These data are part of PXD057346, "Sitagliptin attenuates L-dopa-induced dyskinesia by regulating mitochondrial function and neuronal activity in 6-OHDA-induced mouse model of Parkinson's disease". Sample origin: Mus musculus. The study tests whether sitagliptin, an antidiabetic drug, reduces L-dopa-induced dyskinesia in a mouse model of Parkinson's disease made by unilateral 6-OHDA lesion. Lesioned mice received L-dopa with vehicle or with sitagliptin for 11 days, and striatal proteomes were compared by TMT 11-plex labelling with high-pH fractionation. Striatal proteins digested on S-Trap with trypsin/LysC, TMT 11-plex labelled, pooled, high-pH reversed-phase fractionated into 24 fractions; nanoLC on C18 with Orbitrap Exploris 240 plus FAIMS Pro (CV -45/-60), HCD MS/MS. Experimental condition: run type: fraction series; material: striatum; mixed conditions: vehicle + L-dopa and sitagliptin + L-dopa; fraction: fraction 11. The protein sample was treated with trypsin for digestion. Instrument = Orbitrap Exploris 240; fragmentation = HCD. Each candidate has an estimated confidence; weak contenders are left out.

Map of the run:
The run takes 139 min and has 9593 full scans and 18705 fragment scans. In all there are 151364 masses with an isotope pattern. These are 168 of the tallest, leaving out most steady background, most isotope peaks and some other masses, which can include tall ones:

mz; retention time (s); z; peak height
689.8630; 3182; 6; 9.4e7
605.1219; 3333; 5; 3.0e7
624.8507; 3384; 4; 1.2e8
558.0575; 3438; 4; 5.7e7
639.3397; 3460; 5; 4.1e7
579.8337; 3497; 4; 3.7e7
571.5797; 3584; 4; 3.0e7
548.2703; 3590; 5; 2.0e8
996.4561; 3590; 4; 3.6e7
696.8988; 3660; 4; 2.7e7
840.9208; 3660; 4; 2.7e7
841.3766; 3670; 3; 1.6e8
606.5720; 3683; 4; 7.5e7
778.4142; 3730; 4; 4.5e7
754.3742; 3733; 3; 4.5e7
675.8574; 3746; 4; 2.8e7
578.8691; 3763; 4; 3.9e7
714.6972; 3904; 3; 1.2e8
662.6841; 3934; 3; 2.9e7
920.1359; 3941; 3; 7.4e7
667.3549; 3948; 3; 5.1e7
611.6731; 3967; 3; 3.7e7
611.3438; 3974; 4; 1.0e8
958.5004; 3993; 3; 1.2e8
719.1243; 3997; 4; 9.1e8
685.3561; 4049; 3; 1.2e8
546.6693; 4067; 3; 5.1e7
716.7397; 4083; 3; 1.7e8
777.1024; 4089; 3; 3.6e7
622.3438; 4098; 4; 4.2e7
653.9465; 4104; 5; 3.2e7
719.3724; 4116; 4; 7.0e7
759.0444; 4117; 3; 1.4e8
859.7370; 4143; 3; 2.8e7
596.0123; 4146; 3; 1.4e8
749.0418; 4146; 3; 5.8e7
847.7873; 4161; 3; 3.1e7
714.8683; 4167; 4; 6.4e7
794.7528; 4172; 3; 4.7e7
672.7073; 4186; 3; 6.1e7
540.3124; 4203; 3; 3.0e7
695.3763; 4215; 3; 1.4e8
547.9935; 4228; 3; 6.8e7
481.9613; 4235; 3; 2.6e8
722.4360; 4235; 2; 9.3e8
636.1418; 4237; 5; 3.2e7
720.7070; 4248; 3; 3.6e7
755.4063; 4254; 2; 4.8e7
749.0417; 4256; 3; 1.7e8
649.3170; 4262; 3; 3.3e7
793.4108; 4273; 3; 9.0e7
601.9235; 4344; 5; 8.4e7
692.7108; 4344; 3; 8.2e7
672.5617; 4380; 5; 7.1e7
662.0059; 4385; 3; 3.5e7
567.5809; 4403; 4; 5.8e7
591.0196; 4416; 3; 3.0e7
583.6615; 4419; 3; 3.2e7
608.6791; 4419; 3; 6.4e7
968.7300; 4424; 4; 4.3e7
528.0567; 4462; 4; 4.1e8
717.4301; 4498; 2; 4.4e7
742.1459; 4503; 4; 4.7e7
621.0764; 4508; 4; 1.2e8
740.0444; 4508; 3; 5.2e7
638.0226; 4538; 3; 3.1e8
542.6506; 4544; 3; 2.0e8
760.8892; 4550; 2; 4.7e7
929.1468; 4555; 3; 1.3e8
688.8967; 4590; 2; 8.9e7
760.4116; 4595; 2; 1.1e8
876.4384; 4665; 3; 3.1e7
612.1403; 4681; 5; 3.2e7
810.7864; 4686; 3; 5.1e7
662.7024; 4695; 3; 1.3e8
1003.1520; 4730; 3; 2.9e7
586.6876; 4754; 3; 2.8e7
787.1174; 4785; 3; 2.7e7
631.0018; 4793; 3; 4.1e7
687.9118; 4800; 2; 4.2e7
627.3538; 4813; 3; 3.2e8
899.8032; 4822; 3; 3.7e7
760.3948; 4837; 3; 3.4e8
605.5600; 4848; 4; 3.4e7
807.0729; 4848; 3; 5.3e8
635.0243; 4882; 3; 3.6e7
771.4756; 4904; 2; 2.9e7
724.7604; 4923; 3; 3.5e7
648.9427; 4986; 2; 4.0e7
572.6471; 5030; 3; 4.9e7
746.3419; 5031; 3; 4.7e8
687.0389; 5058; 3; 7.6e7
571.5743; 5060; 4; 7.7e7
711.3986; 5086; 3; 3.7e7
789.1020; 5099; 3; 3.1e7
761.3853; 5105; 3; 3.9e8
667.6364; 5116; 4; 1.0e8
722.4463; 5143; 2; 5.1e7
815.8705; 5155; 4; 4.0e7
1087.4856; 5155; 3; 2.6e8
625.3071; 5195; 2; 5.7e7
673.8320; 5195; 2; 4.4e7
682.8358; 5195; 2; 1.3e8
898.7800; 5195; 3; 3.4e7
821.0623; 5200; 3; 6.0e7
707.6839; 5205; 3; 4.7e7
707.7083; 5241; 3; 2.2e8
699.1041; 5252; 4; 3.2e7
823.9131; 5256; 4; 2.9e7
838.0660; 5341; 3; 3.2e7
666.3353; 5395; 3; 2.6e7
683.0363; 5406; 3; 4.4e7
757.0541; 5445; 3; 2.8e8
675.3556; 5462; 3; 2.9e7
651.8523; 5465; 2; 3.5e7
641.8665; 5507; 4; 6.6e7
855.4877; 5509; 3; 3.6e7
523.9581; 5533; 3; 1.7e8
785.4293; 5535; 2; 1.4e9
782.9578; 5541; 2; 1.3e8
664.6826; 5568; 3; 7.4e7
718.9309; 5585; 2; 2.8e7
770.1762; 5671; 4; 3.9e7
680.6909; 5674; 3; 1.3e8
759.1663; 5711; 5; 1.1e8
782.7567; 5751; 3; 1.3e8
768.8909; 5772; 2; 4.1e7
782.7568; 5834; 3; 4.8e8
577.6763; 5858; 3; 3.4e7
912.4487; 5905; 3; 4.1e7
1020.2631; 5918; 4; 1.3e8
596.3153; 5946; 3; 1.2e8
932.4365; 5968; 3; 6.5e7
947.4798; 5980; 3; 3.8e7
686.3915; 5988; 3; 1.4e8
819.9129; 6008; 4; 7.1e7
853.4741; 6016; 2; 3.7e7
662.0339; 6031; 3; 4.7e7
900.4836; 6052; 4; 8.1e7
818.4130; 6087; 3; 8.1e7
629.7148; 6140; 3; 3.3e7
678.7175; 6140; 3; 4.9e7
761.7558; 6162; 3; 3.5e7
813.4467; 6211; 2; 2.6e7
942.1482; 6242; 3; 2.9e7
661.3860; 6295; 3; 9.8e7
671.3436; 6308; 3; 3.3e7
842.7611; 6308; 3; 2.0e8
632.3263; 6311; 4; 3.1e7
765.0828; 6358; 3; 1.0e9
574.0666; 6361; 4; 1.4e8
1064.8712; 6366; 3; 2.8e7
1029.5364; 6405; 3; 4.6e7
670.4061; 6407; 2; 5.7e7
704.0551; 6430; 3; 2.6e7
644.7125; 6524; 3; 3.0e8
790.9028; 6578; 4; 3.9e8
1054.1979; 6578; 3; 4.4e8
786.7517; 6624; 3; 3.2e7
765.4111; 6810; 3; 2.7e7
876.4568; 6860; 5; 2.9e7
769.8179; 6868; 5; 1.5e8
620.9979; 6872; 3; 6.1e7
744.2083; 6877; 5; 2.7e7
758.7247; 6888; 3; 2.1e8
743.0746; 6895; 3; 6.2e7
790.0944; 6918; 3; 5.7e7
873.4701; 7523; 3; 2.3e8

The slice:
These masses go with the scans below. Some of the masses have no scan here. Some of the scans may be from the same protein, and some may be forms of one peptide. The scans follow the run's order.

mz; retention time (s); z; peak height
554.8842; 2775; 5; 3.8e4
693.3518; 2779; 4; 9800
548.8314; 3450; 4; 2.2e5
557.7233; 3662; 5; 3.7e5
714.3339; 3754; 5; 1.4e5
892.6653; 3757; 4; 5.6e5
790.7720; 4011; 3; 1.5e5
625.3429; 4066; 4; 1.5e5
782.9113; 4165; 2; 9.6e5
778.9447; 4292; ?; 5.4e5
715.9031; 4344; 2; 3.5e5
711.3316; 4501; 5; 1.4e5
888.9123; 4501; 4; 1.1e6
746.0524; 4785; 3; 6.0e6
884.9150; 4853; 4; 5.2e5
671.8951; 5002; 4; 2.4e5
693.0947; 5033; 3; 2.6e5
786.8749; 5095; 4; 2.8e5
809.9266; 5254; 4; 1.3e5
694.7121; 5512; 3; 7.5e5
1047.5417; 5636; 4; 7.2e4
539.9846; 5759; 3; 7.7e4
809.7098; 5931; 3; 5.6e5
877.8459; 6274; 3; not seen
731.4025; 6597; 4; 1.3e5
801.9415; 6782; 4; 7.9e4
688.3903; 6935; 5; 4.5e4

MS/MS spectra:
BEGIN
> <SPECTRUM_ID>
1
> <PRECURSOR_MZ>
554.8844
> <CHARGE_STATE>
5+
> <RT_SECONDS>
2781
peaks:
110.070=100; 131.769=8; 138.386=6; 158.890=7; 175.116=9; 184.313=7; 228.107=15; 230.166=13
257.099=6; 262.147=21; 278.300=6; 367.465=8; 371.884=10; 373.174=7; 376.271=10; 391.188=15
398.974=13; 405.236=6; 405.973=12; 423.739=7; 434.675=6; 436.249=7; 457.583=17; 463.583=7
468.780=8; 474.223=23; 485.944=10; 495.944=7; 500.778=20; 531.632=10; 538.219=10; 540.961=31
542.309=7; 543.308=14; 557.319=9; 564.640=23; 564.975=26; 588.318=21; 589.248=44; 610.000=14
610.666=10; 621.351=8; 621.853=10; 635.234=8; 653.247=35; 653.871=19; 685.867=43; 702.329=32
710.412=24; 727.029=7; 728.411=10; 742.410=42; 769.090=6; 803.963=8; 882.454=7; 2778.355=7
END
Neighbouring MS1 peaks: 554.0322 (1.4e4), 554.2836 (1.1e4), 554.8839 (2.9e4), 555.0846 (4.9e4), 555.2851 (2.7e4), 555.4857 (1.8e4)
Putative peptide: (+229.16)-K(+229.16)M(+15.99)EHIQELHAAEILDM(+15.99)ESR
ID confidence: 99%
Interpreted peaks:
mz,ion
175.116,y1
262.147,y2
391.188,y3
538.219,y4
653.247,y5
500.778,b4^2
557.319,b5^2
371.884,b5^3
621.351,b6^2
685.867,b7^2
457.583,b7^3
742.410,b8^2
540.961,b9^3
564.640,b10^3
588.318,b11^3
373.174,y3-H2O
474.223,y4-CH4SO
589.248,y5-CH4SO
635.234,y5-H2O
702.329,y6-CH4SO
423.739,b3-NH3^2
110.070,Imm-H
230.166,whole tag
564.975,b10^3 iso1
621.853,b6^2 iso1

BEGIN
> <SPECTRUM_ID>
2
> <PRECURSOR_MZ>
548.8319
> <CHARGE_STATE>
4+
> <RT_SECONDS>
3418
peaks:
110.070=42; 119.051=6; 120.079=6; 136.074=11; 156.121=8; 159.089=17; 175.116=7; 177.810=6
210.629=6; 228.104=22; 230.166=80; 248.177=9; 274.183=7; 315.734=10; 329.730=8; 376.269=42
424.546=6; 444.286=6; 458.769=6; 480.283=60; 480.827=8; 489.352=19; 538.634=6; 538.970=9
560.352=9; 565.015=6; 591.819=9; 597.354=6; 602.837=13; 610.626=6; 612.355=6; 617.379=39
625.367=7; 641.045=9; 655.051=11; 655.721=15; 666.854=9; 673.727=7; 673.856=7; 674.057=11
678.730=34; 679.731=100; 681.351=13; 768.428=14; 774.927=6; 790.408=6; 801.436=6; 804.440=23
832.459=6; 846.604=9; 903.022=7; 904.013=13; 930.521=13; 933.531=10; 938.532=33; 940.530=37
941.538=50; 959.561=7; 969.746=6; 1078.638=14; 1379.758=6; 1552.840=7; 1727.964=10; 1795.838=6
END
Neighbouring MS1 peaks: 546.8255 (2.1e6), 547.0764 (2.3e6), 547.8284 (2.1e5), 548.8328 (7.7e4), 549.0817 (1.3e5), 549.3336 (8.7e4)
Putative peptide: (+229.16)-AK(+229.16)WDSWNK(+229.16)LK(+229.16)
ID confidence: 99%
Interpreted peaks:
mz,ion
376.269,y1
489.352,y2
846.604,y3
480.827,y4^2
617.379,y6^2
329.730,b2^2
959.561,b4
480.283,b4^2
673.856,b7^2
941.538,b4-H2O
159.089,Imm-W
230.166,whole tag

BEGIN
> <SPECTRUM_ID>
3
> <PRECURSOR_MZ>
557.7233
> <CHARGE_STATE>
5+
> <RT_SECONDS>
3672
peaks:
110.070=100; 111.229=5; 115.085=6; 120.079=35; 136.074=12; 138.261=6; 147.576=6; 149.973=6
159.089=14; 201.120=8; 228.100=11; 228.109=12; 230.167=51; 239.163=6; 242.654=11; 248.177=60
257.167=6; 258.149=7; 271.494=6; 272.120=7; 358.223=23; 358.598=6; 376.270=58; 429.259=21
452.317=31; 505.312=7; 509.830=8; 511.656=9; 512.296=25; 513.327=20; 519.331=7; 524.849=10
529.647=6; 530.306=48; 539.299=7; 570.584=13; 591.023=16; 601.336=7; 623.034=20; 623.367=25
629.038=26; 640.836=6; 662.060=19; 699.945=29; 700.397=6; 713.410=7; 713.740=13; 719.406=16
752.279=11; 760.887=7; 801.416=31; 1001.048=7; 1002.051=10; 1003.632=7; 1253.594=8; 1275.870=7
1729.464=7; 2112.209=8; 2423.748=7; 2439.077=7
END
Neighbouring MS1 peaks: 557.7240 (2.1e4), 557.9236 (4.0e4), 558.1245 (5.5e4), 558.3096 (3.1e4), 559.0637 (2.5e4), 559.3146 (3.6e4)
Putative peptide: (+229.16)-QATVGDVNTDRPGLLDLK(+229.16)GK(+229.16)
ID confidence: 99%
Interpreted peaks:
mz,ion
376.270,y1
452.317,y4^2
509.830,y5^2
699.945,y9^2
591.023,y12^3
629.038,y13^3
662.060,y14^3
700.397,y15^3
719.406,y16^3
358.223,b1
429.259,b2
530.306,b3
801.416,b6
512.296,b3-H2O
272.120,VGD internal
230.167,whole tag

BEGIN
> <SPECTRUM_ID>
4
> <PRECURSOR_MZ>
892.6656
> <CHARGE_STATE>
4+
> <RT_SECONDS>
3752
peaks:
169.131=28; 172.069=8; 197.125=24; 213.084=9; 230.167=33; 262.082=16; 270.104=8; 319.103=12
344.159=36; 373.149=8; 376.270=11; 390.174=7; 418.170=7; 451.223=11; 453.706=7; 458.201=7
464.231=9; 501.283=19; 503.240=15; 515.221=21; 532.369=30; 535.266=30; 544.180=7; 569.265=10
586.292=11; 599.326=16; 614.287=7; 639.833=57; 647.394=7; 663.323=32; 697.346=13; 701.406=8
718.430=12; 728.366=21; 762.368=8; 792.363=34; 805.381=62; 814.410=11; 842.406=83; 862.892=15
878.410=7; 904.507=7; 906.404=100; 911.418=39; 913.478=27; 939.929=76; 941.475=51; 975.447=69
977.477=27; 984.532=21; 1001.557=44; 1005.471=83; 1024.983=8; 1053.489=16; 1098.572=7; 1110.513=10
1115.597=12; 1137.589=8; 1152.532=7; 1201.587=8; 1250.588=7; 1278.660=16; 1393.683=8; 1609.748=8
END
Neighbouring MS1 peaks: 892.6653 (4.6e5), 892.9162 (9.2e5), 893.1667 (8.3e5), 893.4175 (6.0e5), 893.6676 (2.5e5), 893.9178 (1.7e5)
Putative peptide: (+229.16)-M(+15.99)SAQENVPVM(+15.99)NGVAGPDSEDYNPWADRK(+229.16)
ID confidence: 99%
Interpreted peaks:
mz,ion
376.270,y1
532.369,y2
647.394,y3
718.430,y4
904.507,y5
1001.557,y6
501.283,y6^2
1115.597,y7
1278.660,y8
639.833,y8^2
1393.683,y9
697.346,y9^2
1609.748,y11
805.381,y11^2
862.892,y12^2
911.418,y13^2
939.929,y14^2
975.447,y15^2
1024.983,y16^2
1053.489,y17^2
1110.513,y18^2
464.231,b2
535.266,b3
663.323,b4
792.363,b5
906.404,b6
1005.471,b7
1201.587,b9
701.406,y4-NH3
984.532,y6-NH3
1098.572,y7-NH3
599.326,b4-CH4SO
728.366,b5-CH4SO
842.406,b6-CH4SO
941.475,b7-CH4SO
1137.589,b9-CH4SO
878.410,a6
977.477,a7
169.131,VP-CO internal
172.069,NG internal
197.125,VP internal
213.084,PD internal
262.082,M(+15.99)N internal
270.104,GPD internal
319.103,M(+15.99)NG internal
344.159,PVM(+15.99) internal
418.170,VM(+15.99)NG internal
458.201,PVM(+15.99)N internal
515.221,PVM(+15.99)NG internal
544.180,PDSED internal
614.287,PVM(+15.99)NGV internal
230.167,whole tag

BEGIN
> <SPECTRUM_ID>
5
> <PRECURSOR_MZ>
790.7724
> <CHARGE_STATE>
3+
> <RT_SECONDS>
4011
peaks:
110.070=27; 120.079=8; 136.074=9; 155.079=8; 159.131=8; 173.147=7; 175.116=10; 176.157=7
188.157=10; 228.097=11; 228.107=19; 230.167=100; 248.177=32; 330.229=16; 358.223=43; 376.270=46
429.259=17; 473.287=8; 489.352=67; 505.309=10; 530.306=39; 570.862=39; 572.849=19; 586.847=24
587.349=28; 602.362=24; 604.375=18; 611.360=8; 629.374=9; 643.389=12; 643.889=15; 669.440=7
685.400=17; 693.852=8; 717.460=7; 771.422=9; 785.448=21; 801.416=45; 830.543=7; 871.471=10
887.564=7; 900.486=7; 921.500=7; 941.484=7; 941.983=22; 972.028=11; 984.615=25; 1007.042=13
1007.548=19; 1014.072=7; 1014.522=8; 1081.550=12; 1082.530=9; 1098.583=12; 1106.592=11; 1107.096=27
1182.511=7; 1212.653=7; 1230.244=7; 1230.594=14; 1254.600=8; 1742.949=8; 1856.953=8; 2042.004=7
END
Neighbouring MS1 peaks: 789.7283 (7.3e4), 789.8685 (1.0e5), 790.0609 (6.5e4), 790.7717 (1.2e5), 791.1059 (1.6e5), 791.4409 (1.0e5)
Compared with scan 3, the neutral mass is about 414.28 Da lighter. Recurring here: that scan's b1, b2, b3, b6 and y1.
Putative peptide: (+229.16)-QATVGDVNTDRPGLLDLK(+229.16)
ID confidence: 99%
Interpreted peaks:
mz,ion
376.270,y1
489.352,y2
604.375,y3
717.460,y4
830.543,y5
887.564,y6
984.615,y7
570.862,y8^2
785.448,y12^2
871.471,y14^2
1007.042,y17^2
358.223,b1
429.259,b2
530.306,b3
629.374,b4
801.416,b6
900.486,b7
1014.522,b8
1230.594,b10
693.852,b11^2
941.484,b16^2
587.349,y3-NH3
611.360,b4-H2O
330.229,a1
155.079,PG internal
230.167,whole tag
1007.548,y17^2 iso1

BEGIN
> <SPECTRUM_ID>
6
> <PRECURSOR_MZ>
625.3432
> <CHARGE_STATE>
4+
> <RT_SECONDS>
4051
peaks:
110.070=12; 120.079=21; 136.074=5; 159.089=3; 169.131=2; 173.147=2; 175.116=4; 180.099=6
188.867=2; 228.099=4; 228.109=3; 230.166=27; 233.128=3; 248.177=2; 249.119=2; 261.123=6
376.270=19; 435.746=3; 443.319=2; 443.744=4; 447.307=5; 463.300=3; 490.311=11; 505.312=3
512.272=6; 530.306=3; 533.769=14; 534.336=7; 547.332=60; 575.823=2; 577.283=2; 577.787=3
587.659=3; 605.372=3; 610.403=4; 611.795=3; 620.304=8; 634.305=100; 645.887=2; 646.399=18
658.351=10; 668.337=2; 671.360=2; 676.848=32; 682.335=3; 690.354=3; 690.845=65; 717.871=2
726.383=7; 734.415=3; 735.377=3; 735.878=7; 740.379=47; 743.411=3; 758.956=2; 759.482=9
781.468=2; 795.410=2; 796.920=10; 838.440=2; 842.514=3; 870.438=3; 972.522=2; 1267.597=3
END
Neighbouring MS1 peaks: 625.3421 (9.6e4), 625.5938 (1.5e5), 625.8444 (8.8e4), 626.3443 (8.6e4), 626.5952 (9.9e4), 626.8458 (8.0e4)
Putative peptide: (+229.16)-ELRDHADSNIVIM(+15.99)LVGNK(+229.16)
ID confidence: 99%
Interpreted peaks:
mz,ion
376.270,y1
490.311,y2
547.332,y3
646.399,y4
759.482,y5
743.411,b4
533.769,b7^2
577.283,b8^2
1267.597,b9
634.305,b9^2
690.845,b10^2
740.379,b11^2
796.920,b12^2
870.438,b13^2
530.306,y3-NH3
842.514,y6-CH4SO
726.383,b4-NH3
682.335,b10-NH3^2
233.128,IM(+15.99)-CO internal
261.123,IM(+15.99) internal
110.070,Imm-H
230.166,whole tag
577.787,b8^2 iso1

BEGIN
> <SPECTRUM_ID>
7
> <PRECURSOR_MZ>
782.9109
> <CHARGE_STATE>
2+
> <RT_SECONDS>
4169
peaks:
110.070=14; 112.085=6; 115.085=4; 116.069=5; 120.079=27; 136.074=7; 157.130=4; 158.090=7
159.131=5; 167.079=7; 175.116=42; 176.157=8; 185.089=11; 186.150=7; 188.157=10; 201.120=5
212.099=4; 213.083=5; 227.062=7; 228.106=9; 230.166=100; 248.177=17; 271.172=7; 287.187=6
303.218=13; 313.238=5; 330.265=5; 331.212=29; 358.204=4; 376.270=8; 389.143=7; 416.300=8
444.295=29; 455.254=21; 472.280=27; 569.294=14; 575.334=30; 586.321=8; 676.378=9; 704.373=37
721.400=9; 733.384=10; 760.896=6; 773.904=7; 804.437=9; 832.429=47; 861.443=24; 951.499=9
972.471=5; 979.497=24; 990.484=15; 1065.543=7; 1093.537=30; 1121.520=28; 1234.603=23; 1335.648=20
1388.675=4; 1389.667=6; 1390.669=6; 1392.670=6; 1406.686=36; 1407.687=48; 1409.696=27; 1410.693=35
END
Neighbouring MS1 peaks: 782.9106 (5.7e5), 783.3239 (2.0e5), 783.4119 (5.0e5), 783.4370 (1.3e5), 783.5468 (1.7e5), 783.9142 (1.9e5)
Putative peptide: (+229.16)-TIMEQFNPSLR
ID confidence: 99%
Interpreted peaks:
mz,ion
175.116,y1
472.280,y4
586.321,y5
733.384,y6
861.443,y7
990.484,y8
1121.520,y9
1234.603,y10
331.212,b1
444.295,b2
575.334,b3
704.373,b4
832.429,b5
979.497,b6
1093.537,b7
158.090,y1-NH3
271.172,y2-NH3
358.204,y3-NH3
455.254,y4-NH3
569.294,y5-NH3
972.471,y8-H2O
303.218,a1
416.300,a2
676.378,a4
804.437,a5
951.499,a6
1065.543,a7
773.904,precursor-H2O^2
167.079,PS-H2O internal
185.089,PS internal
201.120,SL internal
212.099,NP internal
389.143,MEQ internal
112.085,Imm-R-NH3
120.079,Imm-F
230.166,whole tag

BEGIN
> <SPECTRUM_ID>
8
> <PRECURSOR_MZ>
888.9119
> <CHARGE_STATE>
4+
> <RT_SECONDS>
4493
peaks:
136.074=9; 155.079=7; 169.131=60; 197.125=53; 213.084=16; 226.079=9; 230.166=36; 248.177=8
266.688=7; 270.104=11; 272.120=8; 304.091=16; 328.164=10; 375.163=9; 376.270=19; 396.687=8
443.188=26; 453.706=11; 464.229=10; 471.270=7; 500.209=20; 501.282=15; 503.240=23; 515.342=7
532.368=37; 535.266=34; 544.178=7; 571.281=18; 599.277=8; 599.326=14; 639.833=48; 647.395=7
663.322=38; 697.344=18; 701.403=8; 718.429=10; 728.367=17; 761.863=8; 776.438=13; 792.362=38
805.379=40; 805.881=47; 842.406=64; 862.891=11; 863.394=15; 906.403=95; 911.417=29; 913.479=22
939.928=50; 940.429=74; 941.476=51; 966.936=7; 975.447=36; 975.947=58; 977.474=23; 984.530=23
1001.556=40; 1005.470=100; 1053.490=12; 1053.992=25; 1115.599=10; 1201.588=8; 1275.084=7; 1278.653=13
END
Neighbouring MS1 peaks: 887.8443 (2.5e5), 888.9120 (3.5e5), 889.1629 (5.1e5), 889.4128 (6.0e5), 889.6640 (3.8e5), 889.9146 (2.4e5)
Relative to scan 4, the neutral mass is about 15.01 Da lighter. Shared peaks include that scan's y8^2, y9^2, y11^2, y12^2, y13^2, y14^2, y15^2 and y17^2.
Putative peptide: (+229.16)-M(+15.99)SAQENVPVMN(+0.98)GVAGPDSEDYNPWADRK(+229.16)
ID confidence: 85%
Interpreted peaks:
mz,ion
376.270,y1
532.368,y2
266.688,y2^2
647.395,y3
718.429,y4
1001.556,y6
501.282,y6^2
1115.599,y7
1278.653,y8
639.833,y8^2
697.344,y9^2
761.863,y10^2
805.379,y11^2
862.891,y12^2
911.417,y13^2
939.928,y14^2
975.447,y15^2
1053.490,y17^2
464.229,b2
535.266,b3
663.322,b4
792.362,b5
906.403,b6
1005.470,b7
1201.588,b9
515.342,y2-NH3
701.403,y4-NH3
984.530,y6-NH3
966.936,y15-NH3^2
471.270,b3-CH4SO
599.326,b4-CH4SO
728.367,b5-CH4SO
842.406,b6-CH4SO
941.476,b7-CH4SO
977.474,a7
155.079,GP internal
169.131,VP-CO internal
197.125,VP internal
213.084,PD internal
270.104,GPD internal
272.120,N(+0.98)GV internal
304.091,MN(+0.98)G internal
328.164,PVM internal
375.163,YNP internal
443.188,PVMN(+0.98) internal
500.209,PVMN(+0.98)G internal
544.178,PDSED internal
599.277,PVMN(+0.98)GV internal
136.074,Imm-Y
230.166,whole tag
805.881,y11^2 iso1
863.394,y12^2 iso1
940.429,y14^2 iso1
975.947,y15^2 iso1
1053.992,y17^2 iso1

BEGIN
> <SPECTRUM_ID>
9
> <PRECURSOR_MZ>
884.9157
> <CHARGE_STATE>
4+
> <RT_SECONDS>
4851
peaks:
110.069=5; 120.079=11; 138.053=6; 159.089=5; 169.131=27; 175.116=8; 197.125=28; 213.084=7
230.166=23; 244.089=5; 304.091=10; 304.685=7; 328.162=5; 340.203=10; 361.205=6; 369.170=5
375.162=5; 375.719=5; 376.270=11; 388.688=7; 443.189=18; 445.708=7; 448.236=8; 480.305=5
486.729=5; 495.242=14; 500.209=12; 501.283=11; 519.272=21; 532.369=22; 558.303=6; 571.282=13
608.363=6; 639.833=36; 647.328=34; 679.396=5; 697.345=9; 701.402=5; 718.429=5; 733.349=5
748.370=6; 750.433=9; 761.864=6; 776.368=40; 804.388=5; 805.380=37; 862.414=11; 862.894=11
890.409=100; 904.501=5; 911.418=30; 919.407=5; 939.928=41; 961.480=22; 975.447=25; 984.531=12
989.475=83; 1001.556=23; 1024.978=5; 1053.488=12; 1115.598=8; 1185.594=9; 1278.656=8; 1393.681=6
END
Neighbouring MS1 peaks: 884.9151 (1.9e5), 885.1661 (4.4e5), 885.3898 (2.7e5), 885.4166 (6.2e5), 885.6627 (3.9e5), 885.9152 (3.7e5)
Compared with scan 8, this peptide measures about 15.98 Da lighter. Shared peaks include scan 8's y9^2, y10^2, y11^2, y12^2, y13^2, y14^2, y15^2 and y17^2. Moved by the same mass: that scan's b2 to 448.236, b3 to 519.272, b4 to 647.328, b5 to 776.368, b6 to 890.409.
Putative peptide: (+229.16)-MSAQENVPVMN(+0.98)GVAGPDSEDYNPWADRK(+229.16)
ID confidence: 70%
Could also be: (+229.16)-MSAQENVPVMNGVAGPDSEDYNPWADRK(+229.16) selected as M+1 (20%)
Interpreted peaks (best match):
mz,ion
376.270,y1
532.369,y2
718.429,y4
904.501,y5
1001.556,y6
501.283,y6^2
1115.598,y7
558.303,y7^2
1278.656,y8
639.833,y8^2
1393.681,y9
697.345,y9^2
761.864,y10^2
805.380,y11^2
862.894,y12^2
911.418,y13^2
939.928,y14^2
975.447,y15^2
1024.978,y16^2
1053.488,y17^2
361.205,b1
448.236,b2
519.272,b3
647.328,b4
776.368,b5
890.409,b6
989.475,b7
1185.594,b9
701.402,y4-NH3
984.531,y6-NH3
748.370,a5
862.414,a6
961.480,a7
169.131,VP-CO internal
197.125,VP internal
213.084,PD internal
244.089,EN internal
304.091,MN(+0.98)G internal
328.162,PVM internal
375.162,YNP internal
443.189,PVMN(+0.98) internal
500.209,PVMN(+0.98)G internal
159.089,Imm-W
230.166,whole tag

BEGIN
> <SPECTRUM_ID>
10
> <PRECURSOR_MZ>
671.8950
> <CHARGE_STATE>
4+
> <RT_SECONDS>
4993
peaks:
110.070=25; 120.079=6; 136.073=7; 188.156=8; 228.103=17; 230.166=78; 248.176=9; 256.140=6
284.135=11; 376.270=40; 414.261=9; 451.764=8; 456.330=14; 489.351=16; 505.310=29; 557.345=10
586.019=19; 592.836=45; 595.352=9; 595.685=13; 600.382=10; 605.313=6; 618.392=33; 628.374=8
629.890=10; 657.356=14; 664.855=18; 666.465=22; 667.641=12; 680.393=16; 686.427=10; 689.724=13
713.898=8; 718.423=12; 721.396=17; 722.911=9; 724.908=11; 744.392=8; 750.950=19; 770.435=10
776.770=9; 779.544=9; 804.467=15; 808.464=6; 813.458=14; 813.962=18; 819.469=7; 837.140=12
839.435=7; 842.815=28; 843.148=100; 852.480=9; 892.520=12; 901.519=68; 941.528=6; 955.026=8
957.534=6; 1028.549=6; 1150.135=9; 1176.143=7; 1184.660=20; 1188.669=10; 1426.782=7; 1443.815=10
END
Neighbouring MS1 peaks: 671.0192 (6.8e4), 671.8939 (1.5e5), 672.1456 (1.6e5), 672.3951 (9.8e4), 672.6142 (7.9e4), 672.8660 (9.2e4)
Putative peptide: (+42.01)-ALSK(+229.16)RELDELK(+229.16)PWIEK(+229.16)
ID confidence: 99%
Interpreted peaks:
mz,ion
376.270,y1
505.310,y2
618.392,y3
804.467,y4
901.519,y5
629.890,y6^2
686.427,y7^2
750.950,y8^2
808.464,y9^2
414.261,b5^2
1184.660,b8
592.836,b8^2
657.356,b9^2
1426.782,b10
713.898,b10^2
892.520,b11^2
595.352,b11^3
689.724,b13^3
770.435,b15^3
600.382,y3-H2O
667.641,precursor-NH3^4
230.166,whole tag
595.685,b11^3 iso1

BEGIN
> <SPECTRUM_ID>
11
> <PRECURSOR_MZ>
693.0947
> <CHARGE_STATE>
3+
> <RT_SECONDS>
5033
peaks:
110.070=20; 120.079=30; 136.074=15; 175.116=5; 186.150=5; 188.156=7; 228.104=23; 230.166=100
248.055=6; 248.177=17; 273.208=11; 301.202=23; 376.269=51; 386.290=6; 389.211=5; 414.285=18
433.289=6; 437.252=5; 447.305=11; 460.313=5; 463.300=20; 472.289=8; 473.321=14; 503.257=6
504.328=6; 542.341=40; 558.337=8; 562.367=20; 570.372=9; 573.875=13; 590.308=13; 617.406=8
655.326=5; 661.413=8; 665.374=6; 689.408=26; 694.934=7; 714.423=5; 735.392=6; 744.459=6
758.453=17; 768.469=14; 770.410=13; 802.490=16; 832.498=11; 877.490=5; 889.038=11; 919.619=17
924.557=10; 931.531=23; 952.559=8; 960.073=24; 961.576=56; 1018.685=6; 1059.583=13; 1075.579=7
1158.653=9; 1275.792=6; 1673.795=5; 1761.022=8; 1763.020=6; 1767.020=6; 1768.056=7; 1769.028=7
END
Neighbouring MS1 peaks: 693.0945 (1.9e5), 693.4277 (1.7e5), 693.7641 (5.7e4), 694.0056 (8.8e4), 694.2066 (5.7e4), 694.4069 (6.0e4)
Putative peptide: (+229.16)-ALQFLEQVK(+229.16)VSK(+229.16)
ID confidence: 99%
Interpreted peaks:
mz,ion
376.269,y1
463.300,y2
562.367,y3
919.619,y4
460.313,y4^2
1018.685,y5
573.875,y6^2
1275.792,y7
694.934,y8^2
768.469,y9^2
832.498,y10^2
889.038,y11^2
301.202,b1
414.285,b2
542.341,b3
689.408,b4
802.490,b5
931.531,b6
1059.583,b7
1158.653,b8
758.453,b9^2
273.208,a1
386.290,a2
661.413,a4
389.211,LQF internal
714.423,EQVK(+229.16) internal
120.079,Imm-F
230.166,whole tag

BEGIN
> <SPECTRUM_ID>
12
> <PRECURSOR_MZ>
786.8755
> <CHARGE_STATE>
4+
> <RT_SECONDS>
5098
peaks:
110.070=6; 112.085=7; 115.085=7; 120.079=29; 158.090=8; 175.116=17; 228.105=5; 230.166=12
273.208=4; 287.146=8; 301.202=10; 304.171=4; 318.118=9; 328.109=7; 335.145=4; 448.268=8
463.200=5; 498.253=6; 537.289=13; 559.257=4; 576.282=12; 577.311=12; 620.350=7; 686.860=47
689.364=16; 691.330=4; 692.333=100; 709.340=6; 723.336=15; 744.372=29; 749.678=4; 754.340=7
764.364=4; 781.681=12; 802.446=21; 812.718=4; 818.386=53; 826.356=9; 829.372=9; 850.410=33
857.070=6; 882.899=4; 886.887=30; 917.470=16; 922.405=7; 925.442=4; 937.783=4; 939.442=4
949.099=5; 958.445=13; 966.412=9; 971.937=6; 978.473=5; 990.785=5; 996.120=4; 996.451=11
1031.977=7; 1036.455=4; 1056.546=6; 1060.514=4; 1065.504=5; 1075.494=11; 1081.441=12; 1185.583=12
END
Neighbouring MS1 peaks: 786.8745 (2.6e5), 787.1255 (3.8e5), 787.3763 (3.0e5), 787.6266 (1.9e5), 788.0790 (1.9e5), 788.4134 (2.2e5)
Putative peptide: (+229.16)-AFEDFRSFSEPDDAVERDIILQC(+57.02)R
ID confidence: 99%
Interpreted peaks:
mz,ion
175.116,y1
335.145,y2
463.200,y3
576.282,y4
689.364,y5
802.446,y6
917.470,y7
537.289,y8^2
686.860,y11^2
744.372,y12^2
850.410,y14^2
958.445,y16^2
1031.977,y17^2
1075.494,y18^2
818.386,y20^3
301.202,b1
448.268,b2
577.311,b3
692.333,b4
498.253,b6^2
723.336,b10^2
829.372,b12^2
886.887,b13^2
922.405,b14^2
971.937,b15^2
1036.455,b16^2
781.681,b18^3
857.070,b20^3
990.785,b23^3
158.090,y1-NH3
318.118,y2-NH3
559.257,y4-NH3
1056.546,y8-NH3
1185.583,y9-NH3
978.473,b6-NH3
1065.504,b7-NH3
273.208,a1
304.171,FR internal
328.109,PDD internal
112.085,Imm-R-NH3
120.079,Imm-F
230.166,whole tag

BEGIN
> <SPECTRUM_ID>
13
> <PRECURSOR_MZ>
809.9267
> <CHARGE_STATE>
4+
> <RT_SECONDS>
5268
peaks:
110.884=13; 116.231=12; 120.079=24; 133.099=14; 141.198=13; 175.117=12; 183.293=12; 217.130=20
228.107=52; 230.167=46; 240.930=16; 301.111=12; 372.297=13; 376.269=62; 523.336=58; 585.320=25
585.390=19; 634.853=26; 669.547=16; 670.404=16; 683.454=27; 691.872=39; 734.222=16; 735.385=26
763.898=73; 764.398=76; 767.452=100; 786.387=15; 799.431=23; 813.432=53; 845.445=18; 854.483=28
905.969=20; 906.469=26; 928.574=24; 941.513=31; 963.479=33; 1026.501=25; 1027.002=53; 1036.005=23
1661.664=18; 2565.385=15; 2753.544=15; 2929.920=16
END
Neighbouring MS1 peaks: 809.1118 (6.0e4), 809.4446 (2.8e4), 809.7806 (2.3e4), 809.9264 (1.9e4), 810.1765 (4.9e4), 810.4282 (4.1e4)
Putative peptide: (+229.16)-LQQRVEGEVNSGVGQDGSLLSSPFFK(+229.16)
ID confidence: 99%
Interpreted peaks:
mz,ion
376.269,y1
523.336,y2
670.404,y3
767.452,y4
854.483,y5
941.513,y6
585.320,b8^2
634.853,b9^2
691.872,b10^2
735.385,b11^2
763.898,b12^2
813.432,b13^2
905.969,b15^2
963.479,b16^2
1026.501,b18-H2O^2
1027.002,b18-NH3^2
301.111,GQD internal
120.079,Imm-F
230.167,whole tag
764.398,b12^2 iso1
906.469,b15^2 iso1

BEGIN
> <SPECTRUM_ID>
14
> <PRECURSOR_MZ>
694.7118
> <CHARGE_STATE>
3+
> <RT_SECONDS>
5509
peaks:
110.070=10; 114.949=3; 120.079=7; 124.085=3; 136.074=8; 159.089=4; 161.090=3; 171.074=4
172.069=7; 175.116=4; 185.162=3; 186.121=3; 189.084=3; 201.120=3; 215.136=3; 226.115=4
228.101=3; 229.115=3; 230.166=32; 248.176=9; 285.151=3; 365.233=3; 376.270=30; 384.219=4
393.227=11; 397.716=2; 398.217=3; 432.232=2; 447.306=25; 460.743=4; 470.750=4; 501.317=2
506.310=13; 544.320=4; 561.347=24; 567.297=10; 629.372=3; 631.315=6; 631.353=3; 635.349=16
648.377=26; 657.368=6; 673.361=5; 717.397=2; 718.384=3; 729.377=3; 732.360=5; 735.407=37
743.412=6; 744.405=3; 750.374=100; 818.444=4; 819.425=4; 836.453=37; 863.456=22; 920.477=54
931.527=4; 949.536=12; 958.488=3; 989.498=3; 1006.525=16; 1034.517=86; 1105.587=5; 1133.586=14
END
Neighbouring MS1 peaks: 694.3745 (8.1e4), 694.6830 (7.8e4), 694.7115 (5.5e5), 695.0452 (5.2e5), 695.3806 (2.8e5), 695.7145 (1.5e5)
Putative peptide: (+229.16)-YLEDLGNVLTSSNAK(+229.16)
ID confidence: 99%
Interpreted peaks:
mz,ion
376.270,y1
447.306,y2
561.347,y3
648.377,y4
735.407,y5
836.453,y6
949.536,y7
393.227,b1
506.310,b2
635.349,b3
750.374,b4
863.456,b5
920.477,b6
1034.517,b7
1133.586,b8
544.320,y3-NH3
631.353,y4-NH3
717.397,y5-H2O
718.384,y5-NH3
818.444,y6-H2O
819.425,y6-NH3
931.527,y7-H2O
732.360,b4-H2O
365.233,a1
1006.525,a7
1105.587,a8
161.090,TS-CO internal
171.074,TS-H2O internal
172.069,GN internal
189.084,TS internal
201.120,DL-CO internal
215.136,LT internal
229.115,DL internal
285.151,LGN internal
384.219,LGNV internal
136.074,Imm-Y
230.166,whole tag

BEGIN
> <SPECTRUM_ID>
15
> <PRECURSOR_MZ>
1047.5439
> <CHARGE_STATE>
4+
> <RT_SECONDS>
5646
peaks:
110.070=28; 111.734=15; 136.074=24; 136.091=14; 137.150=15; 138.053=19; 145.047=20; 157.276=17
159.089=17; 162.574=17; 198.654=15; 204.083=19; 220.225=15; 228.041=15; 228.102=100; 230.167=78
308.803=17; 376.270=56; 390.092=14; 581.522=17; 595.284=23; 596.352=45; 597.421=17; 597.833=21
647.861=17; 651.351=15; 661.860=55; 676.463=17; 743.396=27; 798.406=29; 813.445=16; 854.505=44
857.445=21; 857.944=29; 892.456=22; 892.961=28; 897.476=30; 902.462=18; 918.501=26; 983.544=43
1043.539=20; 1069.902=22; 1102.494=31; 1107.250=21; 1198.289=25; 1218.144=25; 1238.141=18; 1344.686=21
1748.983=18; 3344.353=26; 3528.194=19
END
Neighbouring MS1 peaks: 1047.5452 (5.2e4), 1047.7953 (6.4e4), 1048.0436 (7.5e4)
Putative peptide: (+229.16)-YSDK(+229.16)ELQYIDAISNK(+229.16)QGELENYVSDGYK(+229.16) selected as M+1
ID confidence: 85%
Interpreted peaks:
mz,ion
376.270,y1
596.352,y3
798.406,y5
897.476,y6
595.284,b3
597.833,b6^2
661.860,b7^2
743.396,b8^2
857.445,b10^2
892.961,b11^2
136.074,Imm-Y
230.167,whole tag
857.944,b10^2 iso1

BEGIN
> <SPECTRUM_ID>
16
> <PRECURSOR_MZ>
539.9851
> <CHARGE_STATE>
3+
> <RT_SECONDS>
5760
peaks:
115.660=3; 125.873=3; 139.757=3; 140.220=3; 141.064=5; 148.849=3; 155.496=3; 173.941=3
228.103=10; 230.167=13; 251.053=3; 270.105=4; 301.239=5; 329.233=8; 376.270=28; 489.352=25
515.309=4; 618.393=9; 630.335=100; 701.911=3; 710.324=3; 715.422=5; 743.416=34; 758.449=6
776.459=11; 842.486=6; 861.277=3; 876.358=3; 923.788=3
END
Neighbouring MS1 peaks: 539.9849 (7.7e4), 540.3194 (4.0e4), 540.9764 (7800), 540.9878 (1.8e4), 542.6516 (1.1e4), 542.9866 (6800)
Putative peptide: (+229.16)-VWDIVGTELK(+229.16)
ID confidence: 99%
Interpreted peaks:
mz,ion
376.270,y1
489.352,y2
618.393,y3
776.459,y5
329.233,b1
515.309,b2
630.335,b3
743.416,b4
842.486,b5
758.449,y5-H2O
301.239,a1
715.422,a4
230.167,whole tag

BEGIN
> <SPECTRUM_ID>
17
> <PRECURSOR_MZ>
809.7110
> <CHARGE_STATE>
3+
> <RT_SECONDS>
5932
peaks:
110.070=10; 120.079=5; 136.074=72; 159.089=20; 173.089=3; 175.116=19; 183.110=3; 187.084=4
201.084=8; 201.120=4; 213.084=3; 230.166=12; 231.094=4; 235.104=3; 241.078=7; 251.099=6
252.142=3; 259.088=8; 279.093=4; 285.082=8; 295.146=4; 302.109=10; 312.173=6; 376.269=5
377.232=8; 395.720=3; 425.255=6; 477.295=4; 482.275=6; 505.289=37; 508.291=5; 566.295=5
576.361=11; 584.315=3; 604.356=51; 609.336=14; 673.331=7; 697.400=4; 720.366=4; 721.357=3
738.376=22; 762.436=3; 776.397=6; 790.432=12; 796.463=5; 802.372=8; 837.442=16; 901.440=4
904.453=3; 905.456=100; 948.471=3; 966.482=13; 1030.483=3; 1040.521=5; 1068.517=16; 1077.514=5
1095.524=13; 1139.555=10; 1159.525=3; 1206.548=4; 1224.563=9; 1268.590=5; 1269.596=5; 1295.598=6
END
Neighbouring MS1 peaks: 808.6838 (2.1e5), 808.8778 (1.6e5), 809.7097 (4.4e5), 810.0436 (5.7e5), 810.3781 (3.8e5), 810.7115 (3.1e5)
Putative peptide: (+229.16)-FQVWDYAEEEVETM(+15.99)LHR
ID confidence: 99%
Interpreted peaks:
mz,ion
175.116,y1
312.173,y2
425.255,y3
673.331,y5
802.372,y6
901.440,y7
1030.483,y8
1159.525,y9
377.232,b1
505.289,b2
604.356,b3
790.432,b4
905.456,b5
1068.517,b6
1139.555,b7
1268.590,b8
295.146,y2-NH3
508.291,y4-CH4SO
609.336,y5-CH4SO
738.376,y6-CH4SO
837.442,y7-CH4SO
966.482,y8-CH4SO
1095.524,y9-CH4SO
1224.563,y10-CH4SO
1295.598,y11-CH4SO
477.295,a2
576.361,a3
762.436,a4
1040.521,a6
173.089,AE-CO internal
201.084,AE internal
213.084,ET-H2O internal
231.094,ET internal
235.104,YA internal
241.078,EE-H2O internal
251.099,DY-CO internal
259.088,EE internal
279.093,DY internal
302.109,WD internal
110.070,Imm-H
120.079,Imm-F
136.074,Imm-Y
159.089,Imm-W
230.166,whole tag
1269.596,b8 iso1

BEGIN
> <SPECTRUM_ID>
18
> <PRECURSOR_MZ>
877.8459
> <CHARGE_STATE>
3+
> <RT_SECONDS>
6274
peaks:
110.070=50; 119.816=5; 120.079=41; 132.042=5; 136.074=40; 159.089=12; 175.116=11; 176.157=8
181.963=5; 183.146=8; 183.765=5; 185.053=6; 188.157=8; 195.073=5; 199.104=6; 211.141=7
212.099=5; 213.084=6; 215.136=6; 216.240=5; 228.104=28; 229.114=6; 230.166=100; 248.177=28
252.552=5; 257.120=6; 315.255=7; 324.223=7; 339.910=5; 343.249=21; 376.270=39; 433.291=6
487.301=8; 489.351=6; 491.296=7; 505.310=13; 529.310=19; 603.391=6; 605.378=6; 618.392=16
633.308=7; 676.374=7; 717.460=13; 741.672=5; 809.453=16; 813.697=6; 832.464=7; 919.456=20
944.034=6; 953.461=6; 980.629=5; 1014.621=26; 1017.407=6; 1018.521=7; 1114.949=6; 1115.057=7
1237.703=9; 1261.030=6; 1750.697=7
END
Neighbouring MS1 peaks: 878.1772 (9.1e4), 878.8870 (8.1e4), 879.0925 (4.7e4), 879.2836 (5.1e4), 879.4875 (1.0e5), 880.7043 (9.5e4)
Putative peptide: (+229.16)-IADFQDVLK(+229.16)EPSIVLEK(+229.16)
ID confidence: 99%
Interpreted peaks:
mz,ion
376.270,y1
505.310,y2
618.392,y3
717.460,y4
1014.621,y7
343.249,b1
529.310,b3
676.374,b4
919.456,b6
1018.521,b7
809.453,b10^2
487.301,y2-H2O
315.255,a1
120.079,Imm-F
230.166,whole tag

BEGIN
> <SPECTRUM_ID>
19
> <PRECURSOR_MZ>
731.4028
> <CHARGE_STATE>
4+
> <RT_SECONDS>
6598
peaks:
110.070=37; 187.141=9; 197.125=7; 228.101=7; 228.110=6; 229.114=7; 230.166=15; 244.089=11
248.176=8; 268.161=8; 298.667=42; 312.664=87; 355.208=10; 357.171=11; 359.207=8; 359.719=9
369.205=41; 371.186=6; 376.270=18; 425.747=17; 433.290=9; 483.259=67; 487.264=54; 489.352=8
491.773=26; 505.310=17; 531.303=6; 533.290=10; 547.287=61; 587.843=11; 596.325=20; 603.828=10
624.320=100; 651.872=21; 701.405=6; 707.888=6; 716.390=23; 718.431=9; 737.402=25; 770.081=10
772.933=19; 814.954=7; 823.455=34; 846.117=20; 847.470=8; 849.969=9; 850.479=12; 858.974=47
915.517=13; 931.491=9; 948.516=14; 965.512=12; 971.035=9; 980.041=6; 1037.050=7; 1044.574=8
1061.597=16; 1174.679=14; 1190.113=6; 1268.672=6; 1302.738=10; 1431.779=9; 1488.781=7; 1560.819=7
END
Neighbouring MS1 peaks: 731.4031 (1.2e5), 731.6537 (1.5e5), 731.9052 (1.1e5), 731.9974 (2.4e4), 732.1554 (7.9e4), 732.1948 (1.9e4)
Putative peptide: (+229.16)-EQHLLDQLATLEQLLTEGREK(+229.16)
ID confidence: 99%
Interpreted peaks:
mz,ion
376.270,y1
505.310,y2
718.431,y4
359.719,y4^2
847.470,y5
948.516,y6
1061.597,y7
531.303,y7^2
1174.679,y8
587.843,y8^2
1302.738,y9
651.872,y9^2
1431.779,y10
716.390,y10^2
772.933,y11^2
823.455,y12^2
858.974,y13^2
915.517,y14^2
1037.050,y16^2
359.207,b1
487.264,b2
624.320,b3
312.664,b3^2
737.402,b4
369.205,b4^2
850.479,b5
425.747,b5^2
965.512,b6
483.259,b6^2
547.287,b7^2
603.828,b8^2
701.405,y4-NH3
931.491,y6-NH3
1044.574,y7-NH3
849.969,y13-H2O^2
971.035,y15-NH3^2
596.325,a3
229.114,LD internal
244.089,DQ internal
357.171,LDQ internal
371.186,LEQ internal
110.070,Imm-H
230.166,whole tag

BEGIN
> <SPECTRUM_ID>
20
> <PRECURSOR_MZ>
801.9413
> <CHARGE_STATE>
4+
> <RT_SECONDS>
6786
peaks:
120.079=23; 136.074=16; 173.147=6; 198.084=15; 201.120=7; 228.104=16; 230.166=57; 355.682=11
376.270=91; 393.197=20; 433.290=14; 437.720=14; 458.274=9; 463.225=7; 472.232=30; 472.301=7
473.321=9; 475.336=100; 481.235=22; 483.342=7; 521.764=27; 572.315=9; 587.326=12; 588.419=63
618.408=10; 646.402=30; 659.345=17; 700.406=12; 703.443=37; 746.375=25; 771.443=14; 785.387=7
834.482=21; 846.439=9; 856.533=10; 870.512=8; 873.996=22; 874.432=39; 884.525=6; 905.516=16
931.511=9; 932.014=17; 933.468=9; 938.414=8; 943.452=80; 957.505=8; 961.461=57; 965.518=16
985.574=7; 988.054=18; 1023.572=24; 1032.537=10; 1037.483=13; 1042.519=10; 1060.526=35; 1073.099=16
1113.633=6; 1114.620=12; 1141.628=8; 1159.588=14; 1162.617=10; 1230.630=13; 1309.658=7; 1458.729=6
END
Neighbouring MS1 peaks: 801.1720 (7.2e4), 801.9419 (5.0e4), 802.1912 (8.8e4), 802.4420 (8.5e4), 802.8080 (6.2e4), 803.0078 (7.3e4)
Putative peptide: (+229.16)-LDNSSGASVVAIDNK(+229.16)IEQAMDLVK(+229.16)
ID confidence: 99%
Interpreted peaks:
mz,ion
376.270,y1
475.336,y2
588.419,y3
703.443,y4
834.482,y5
905.516,y6
1162.617,y8
873.996,y11^2
931.511,y12^2
988.054,y13^2
1023.572,y14^2
1073.099,y15^2
458.274,b2
572.315,b3
659.345,b4
746.375,b5
874.432,b7
961.461,b8
1060.526,b9
1159.588,b10
1230.630,b11
1458.729,b13
965.518,b15^2
1113.633,y16-H2O^2
785.387,b6-H2O
943.452,b8-H2O
1042.519,b9-H2O
846.439,a7
933.468,a8
1032.537,a9
472.301,NK(+229.16) internal
587.326,DNK(+229.16) internal
700.406,IDNK(+229.16) internal
230.166,whole tag
932.014,y12^2 iso1

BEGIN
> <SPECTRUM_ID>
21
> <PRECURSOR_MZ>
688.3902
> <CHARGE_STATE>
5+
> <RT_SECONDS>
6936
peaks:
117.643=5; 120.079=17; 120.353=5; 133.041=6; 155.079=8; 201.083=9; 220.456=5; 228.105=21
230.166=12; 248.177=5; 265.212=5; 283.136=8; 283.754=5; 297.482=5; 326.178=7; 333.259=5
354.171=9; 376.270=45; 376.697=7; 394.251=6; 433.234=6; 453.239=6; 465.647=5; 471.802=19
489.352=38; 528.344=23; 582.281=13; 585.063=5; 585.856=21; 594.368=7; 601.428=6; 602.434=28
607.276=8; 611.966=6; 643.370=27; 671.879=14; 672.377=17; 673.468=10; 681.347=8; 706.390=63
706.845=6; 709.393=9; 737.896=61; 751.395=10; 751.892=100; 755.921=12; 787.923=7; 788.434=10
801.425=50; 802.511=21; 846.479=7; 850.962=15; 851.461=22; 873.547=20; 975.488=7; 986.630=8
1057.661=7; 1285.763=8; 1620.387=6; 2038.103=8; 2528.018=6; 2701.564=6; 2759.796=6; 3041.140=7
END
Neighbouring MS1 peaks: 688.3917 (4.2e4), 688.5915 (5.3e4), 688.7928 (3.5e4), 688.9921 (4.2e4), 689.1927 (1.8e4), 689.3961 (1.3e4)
Putative peptide: (+229.16)-AVK(+229.16)NAIDDGC(+57.02)VVPGAGAVEVALAEALIK(+229.16)
ID confidence: 99%
Interpreted peaks:
mz,ion
376.270,y1
489.352,y2
602.434,y3
673.468,y4
802.511,y5
873.547,y6
986.630,y7
1057.661,y8
1285.763,y10
471.802,b5^2
528.344,b6^2
585.856,b7^2
643.370,b8^2
671.879,b9^2
751.892,b10^2
801.425,b11^2
850.962,b12^2
155.079,PG internal
201.083,AE internal
283.136,PGAG internal
354.171,PGAGA internal
453.239,PGAGAV internal
133.041,Imm-C(cam)
230.166,whole tag
672.377,b9^2 iso1
851.461,b12^2 iso1

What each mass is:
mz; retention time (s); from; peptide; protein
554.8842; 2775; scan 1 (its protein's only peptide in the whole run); (+229.16)-K(+229.16)M(+15.99)EHIQELHAAEILDM(+15.99)ESR; Akap9 (rests on one peptide)
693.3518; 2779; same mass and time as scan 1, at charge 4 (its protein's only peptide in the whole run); (+229.16)-K(+229.16)M(+15.99)EHIQELHAAEILDM(+15.99)ESR; Akap9 (rests on one peptide)
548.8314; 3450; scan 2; (+229.16)-AK(+229.16)WDSWNK(+229.16)LK(+229.16); Dbi
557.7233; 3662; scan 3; (+229.16)-QATVGDVNTDRPGLLDLK(+229.16)GK(+229.16); Dbi
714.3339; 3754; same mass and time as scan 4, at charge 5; (+229.16)-M(+15.99)SAQENVPVM(+15.99)NGVAGPDSEDYNPWADRK(+229.16); Baiap2
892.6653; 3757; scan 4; (+229.16)-M(+15.99)SAQENVPVM(+15.99)NGVAGPDSEDYNPWADRK(+229.16); Baiap2
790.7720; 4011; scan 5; (+229.16)-QATVGDVNTDRPGLLDLK(+229.16); Dbi
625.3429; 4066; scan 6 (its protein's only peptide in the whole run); (+229.16)-ELRDHADSNIVIM(+15.99)LVGNK(+229.16); Rab11b (or a close relative) (rests on one peptide)
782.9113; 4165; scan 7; (+229.16)-TIMEQFNPSLR; Baiap2
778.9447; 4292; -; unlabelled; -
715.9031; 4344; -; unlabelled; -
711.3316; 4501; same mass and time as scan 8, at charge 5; (+229.16)-M(+15.99)SAQENVPVMN(+0.98)GVAGPDSEDYNPWADRK(+229.16); Baiap2
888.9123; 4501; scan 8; (+229.16)-M(+15.99)SAQENVPVMN(+0.98)GVAGPDSEDYNPWADRK(+229.16); Baiap2
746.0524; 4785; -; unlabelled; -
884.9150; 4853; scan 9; (+229.16)-MSAQENVPVMN(+0.98)GVAGPDSEDYNPWADRK(+229.16) (uncertain); Baiap2
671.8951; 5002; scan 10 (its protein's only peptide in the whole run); (+42.01)-ALSK(+229.16)RELDELK(+229.16)PWIEK(+229.16); Prpf3 (rests on one peptide)
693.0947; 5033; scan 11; (+229.16)-ALQFLEQVK(+229.16)VSK(+229.16); Cct6a
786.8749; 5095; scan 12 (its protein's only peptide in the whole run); (+229.16)-AFEDFRSFSEPDDAVERDIILQC(+57.02)R; Lmo7 (rests on one peptide)
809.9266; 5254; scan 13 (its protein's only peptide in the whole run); (+229.16)-LQQRVEGEVNSGVGQDGSLLSSPFFK(+229.16); Predicted gene, 58354 (A0AAQ4VMW9) (rests on one peptide)
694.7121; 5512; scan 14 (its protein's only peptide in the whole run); (+229.16)-YLEDLGNVLTSSNAK(+229.16); Acbd5 (rests on one peptide)
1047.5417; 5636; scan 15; (+229.16)-YSDK(+229.16)ELQYIDAISNK(+229.16)QGELENYVSDGYK(+229.16) selected as M+1; Baiap2
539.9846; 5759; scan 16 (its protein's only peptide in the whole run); (+229.16)-VWDIVGTELK(+229.16); Traf7 (rests on one peptide)
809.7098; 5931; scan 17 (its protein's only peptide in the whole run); (+229.16)-FQVWDYAEEEVETM(+15.99)LHR; Dnph1 (rests on one peptide)
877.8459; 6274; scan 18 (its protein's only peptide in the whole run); (+229.16)-IADFQDVLK(+229.16)EPSIVLEK(+229.16); Tbc1d13 (rests on one peptide)
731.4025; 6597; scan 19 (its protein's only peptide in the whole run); (+229.16)-EQHLLDQLATLEQLLTEGREK(+229.16); Trim26 (rests on one peptide)
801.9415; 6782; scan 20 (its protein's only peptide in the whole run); (+229.16)-LDNSSGASVVAIDNK(+229.16)IEQAMDLVK(+229.16); Tsc22d1 (rests on one peptide)
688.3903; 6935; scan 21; (+229.16)-AVK(+229.16)NAIDDGC(+57.02)VVPGAGAVEVALAEALIK(+229.16); Cct6a

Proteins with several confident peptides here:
- Scans 2, 3 and 5: 3 peptides of Acyl-CoA-binding protein (Dbi, P31786). These scans cover residues 34-63 of its 87 residues.
- Scans 4, 7, 8, 9 and 15: 3 peptides of BAR/IMD domain-containing adapter protein 2 (Baiap2, Q8BKX1). These scans cover residues 19-29, 157-184 and 291-318 of its 535 residues.
- Scans 11 and 21: 2 peptides of T-complex protein 1 subunit zeta (Cct6a, P80317). These scans cover residues 130-141 and 397-424 of its 531 residues.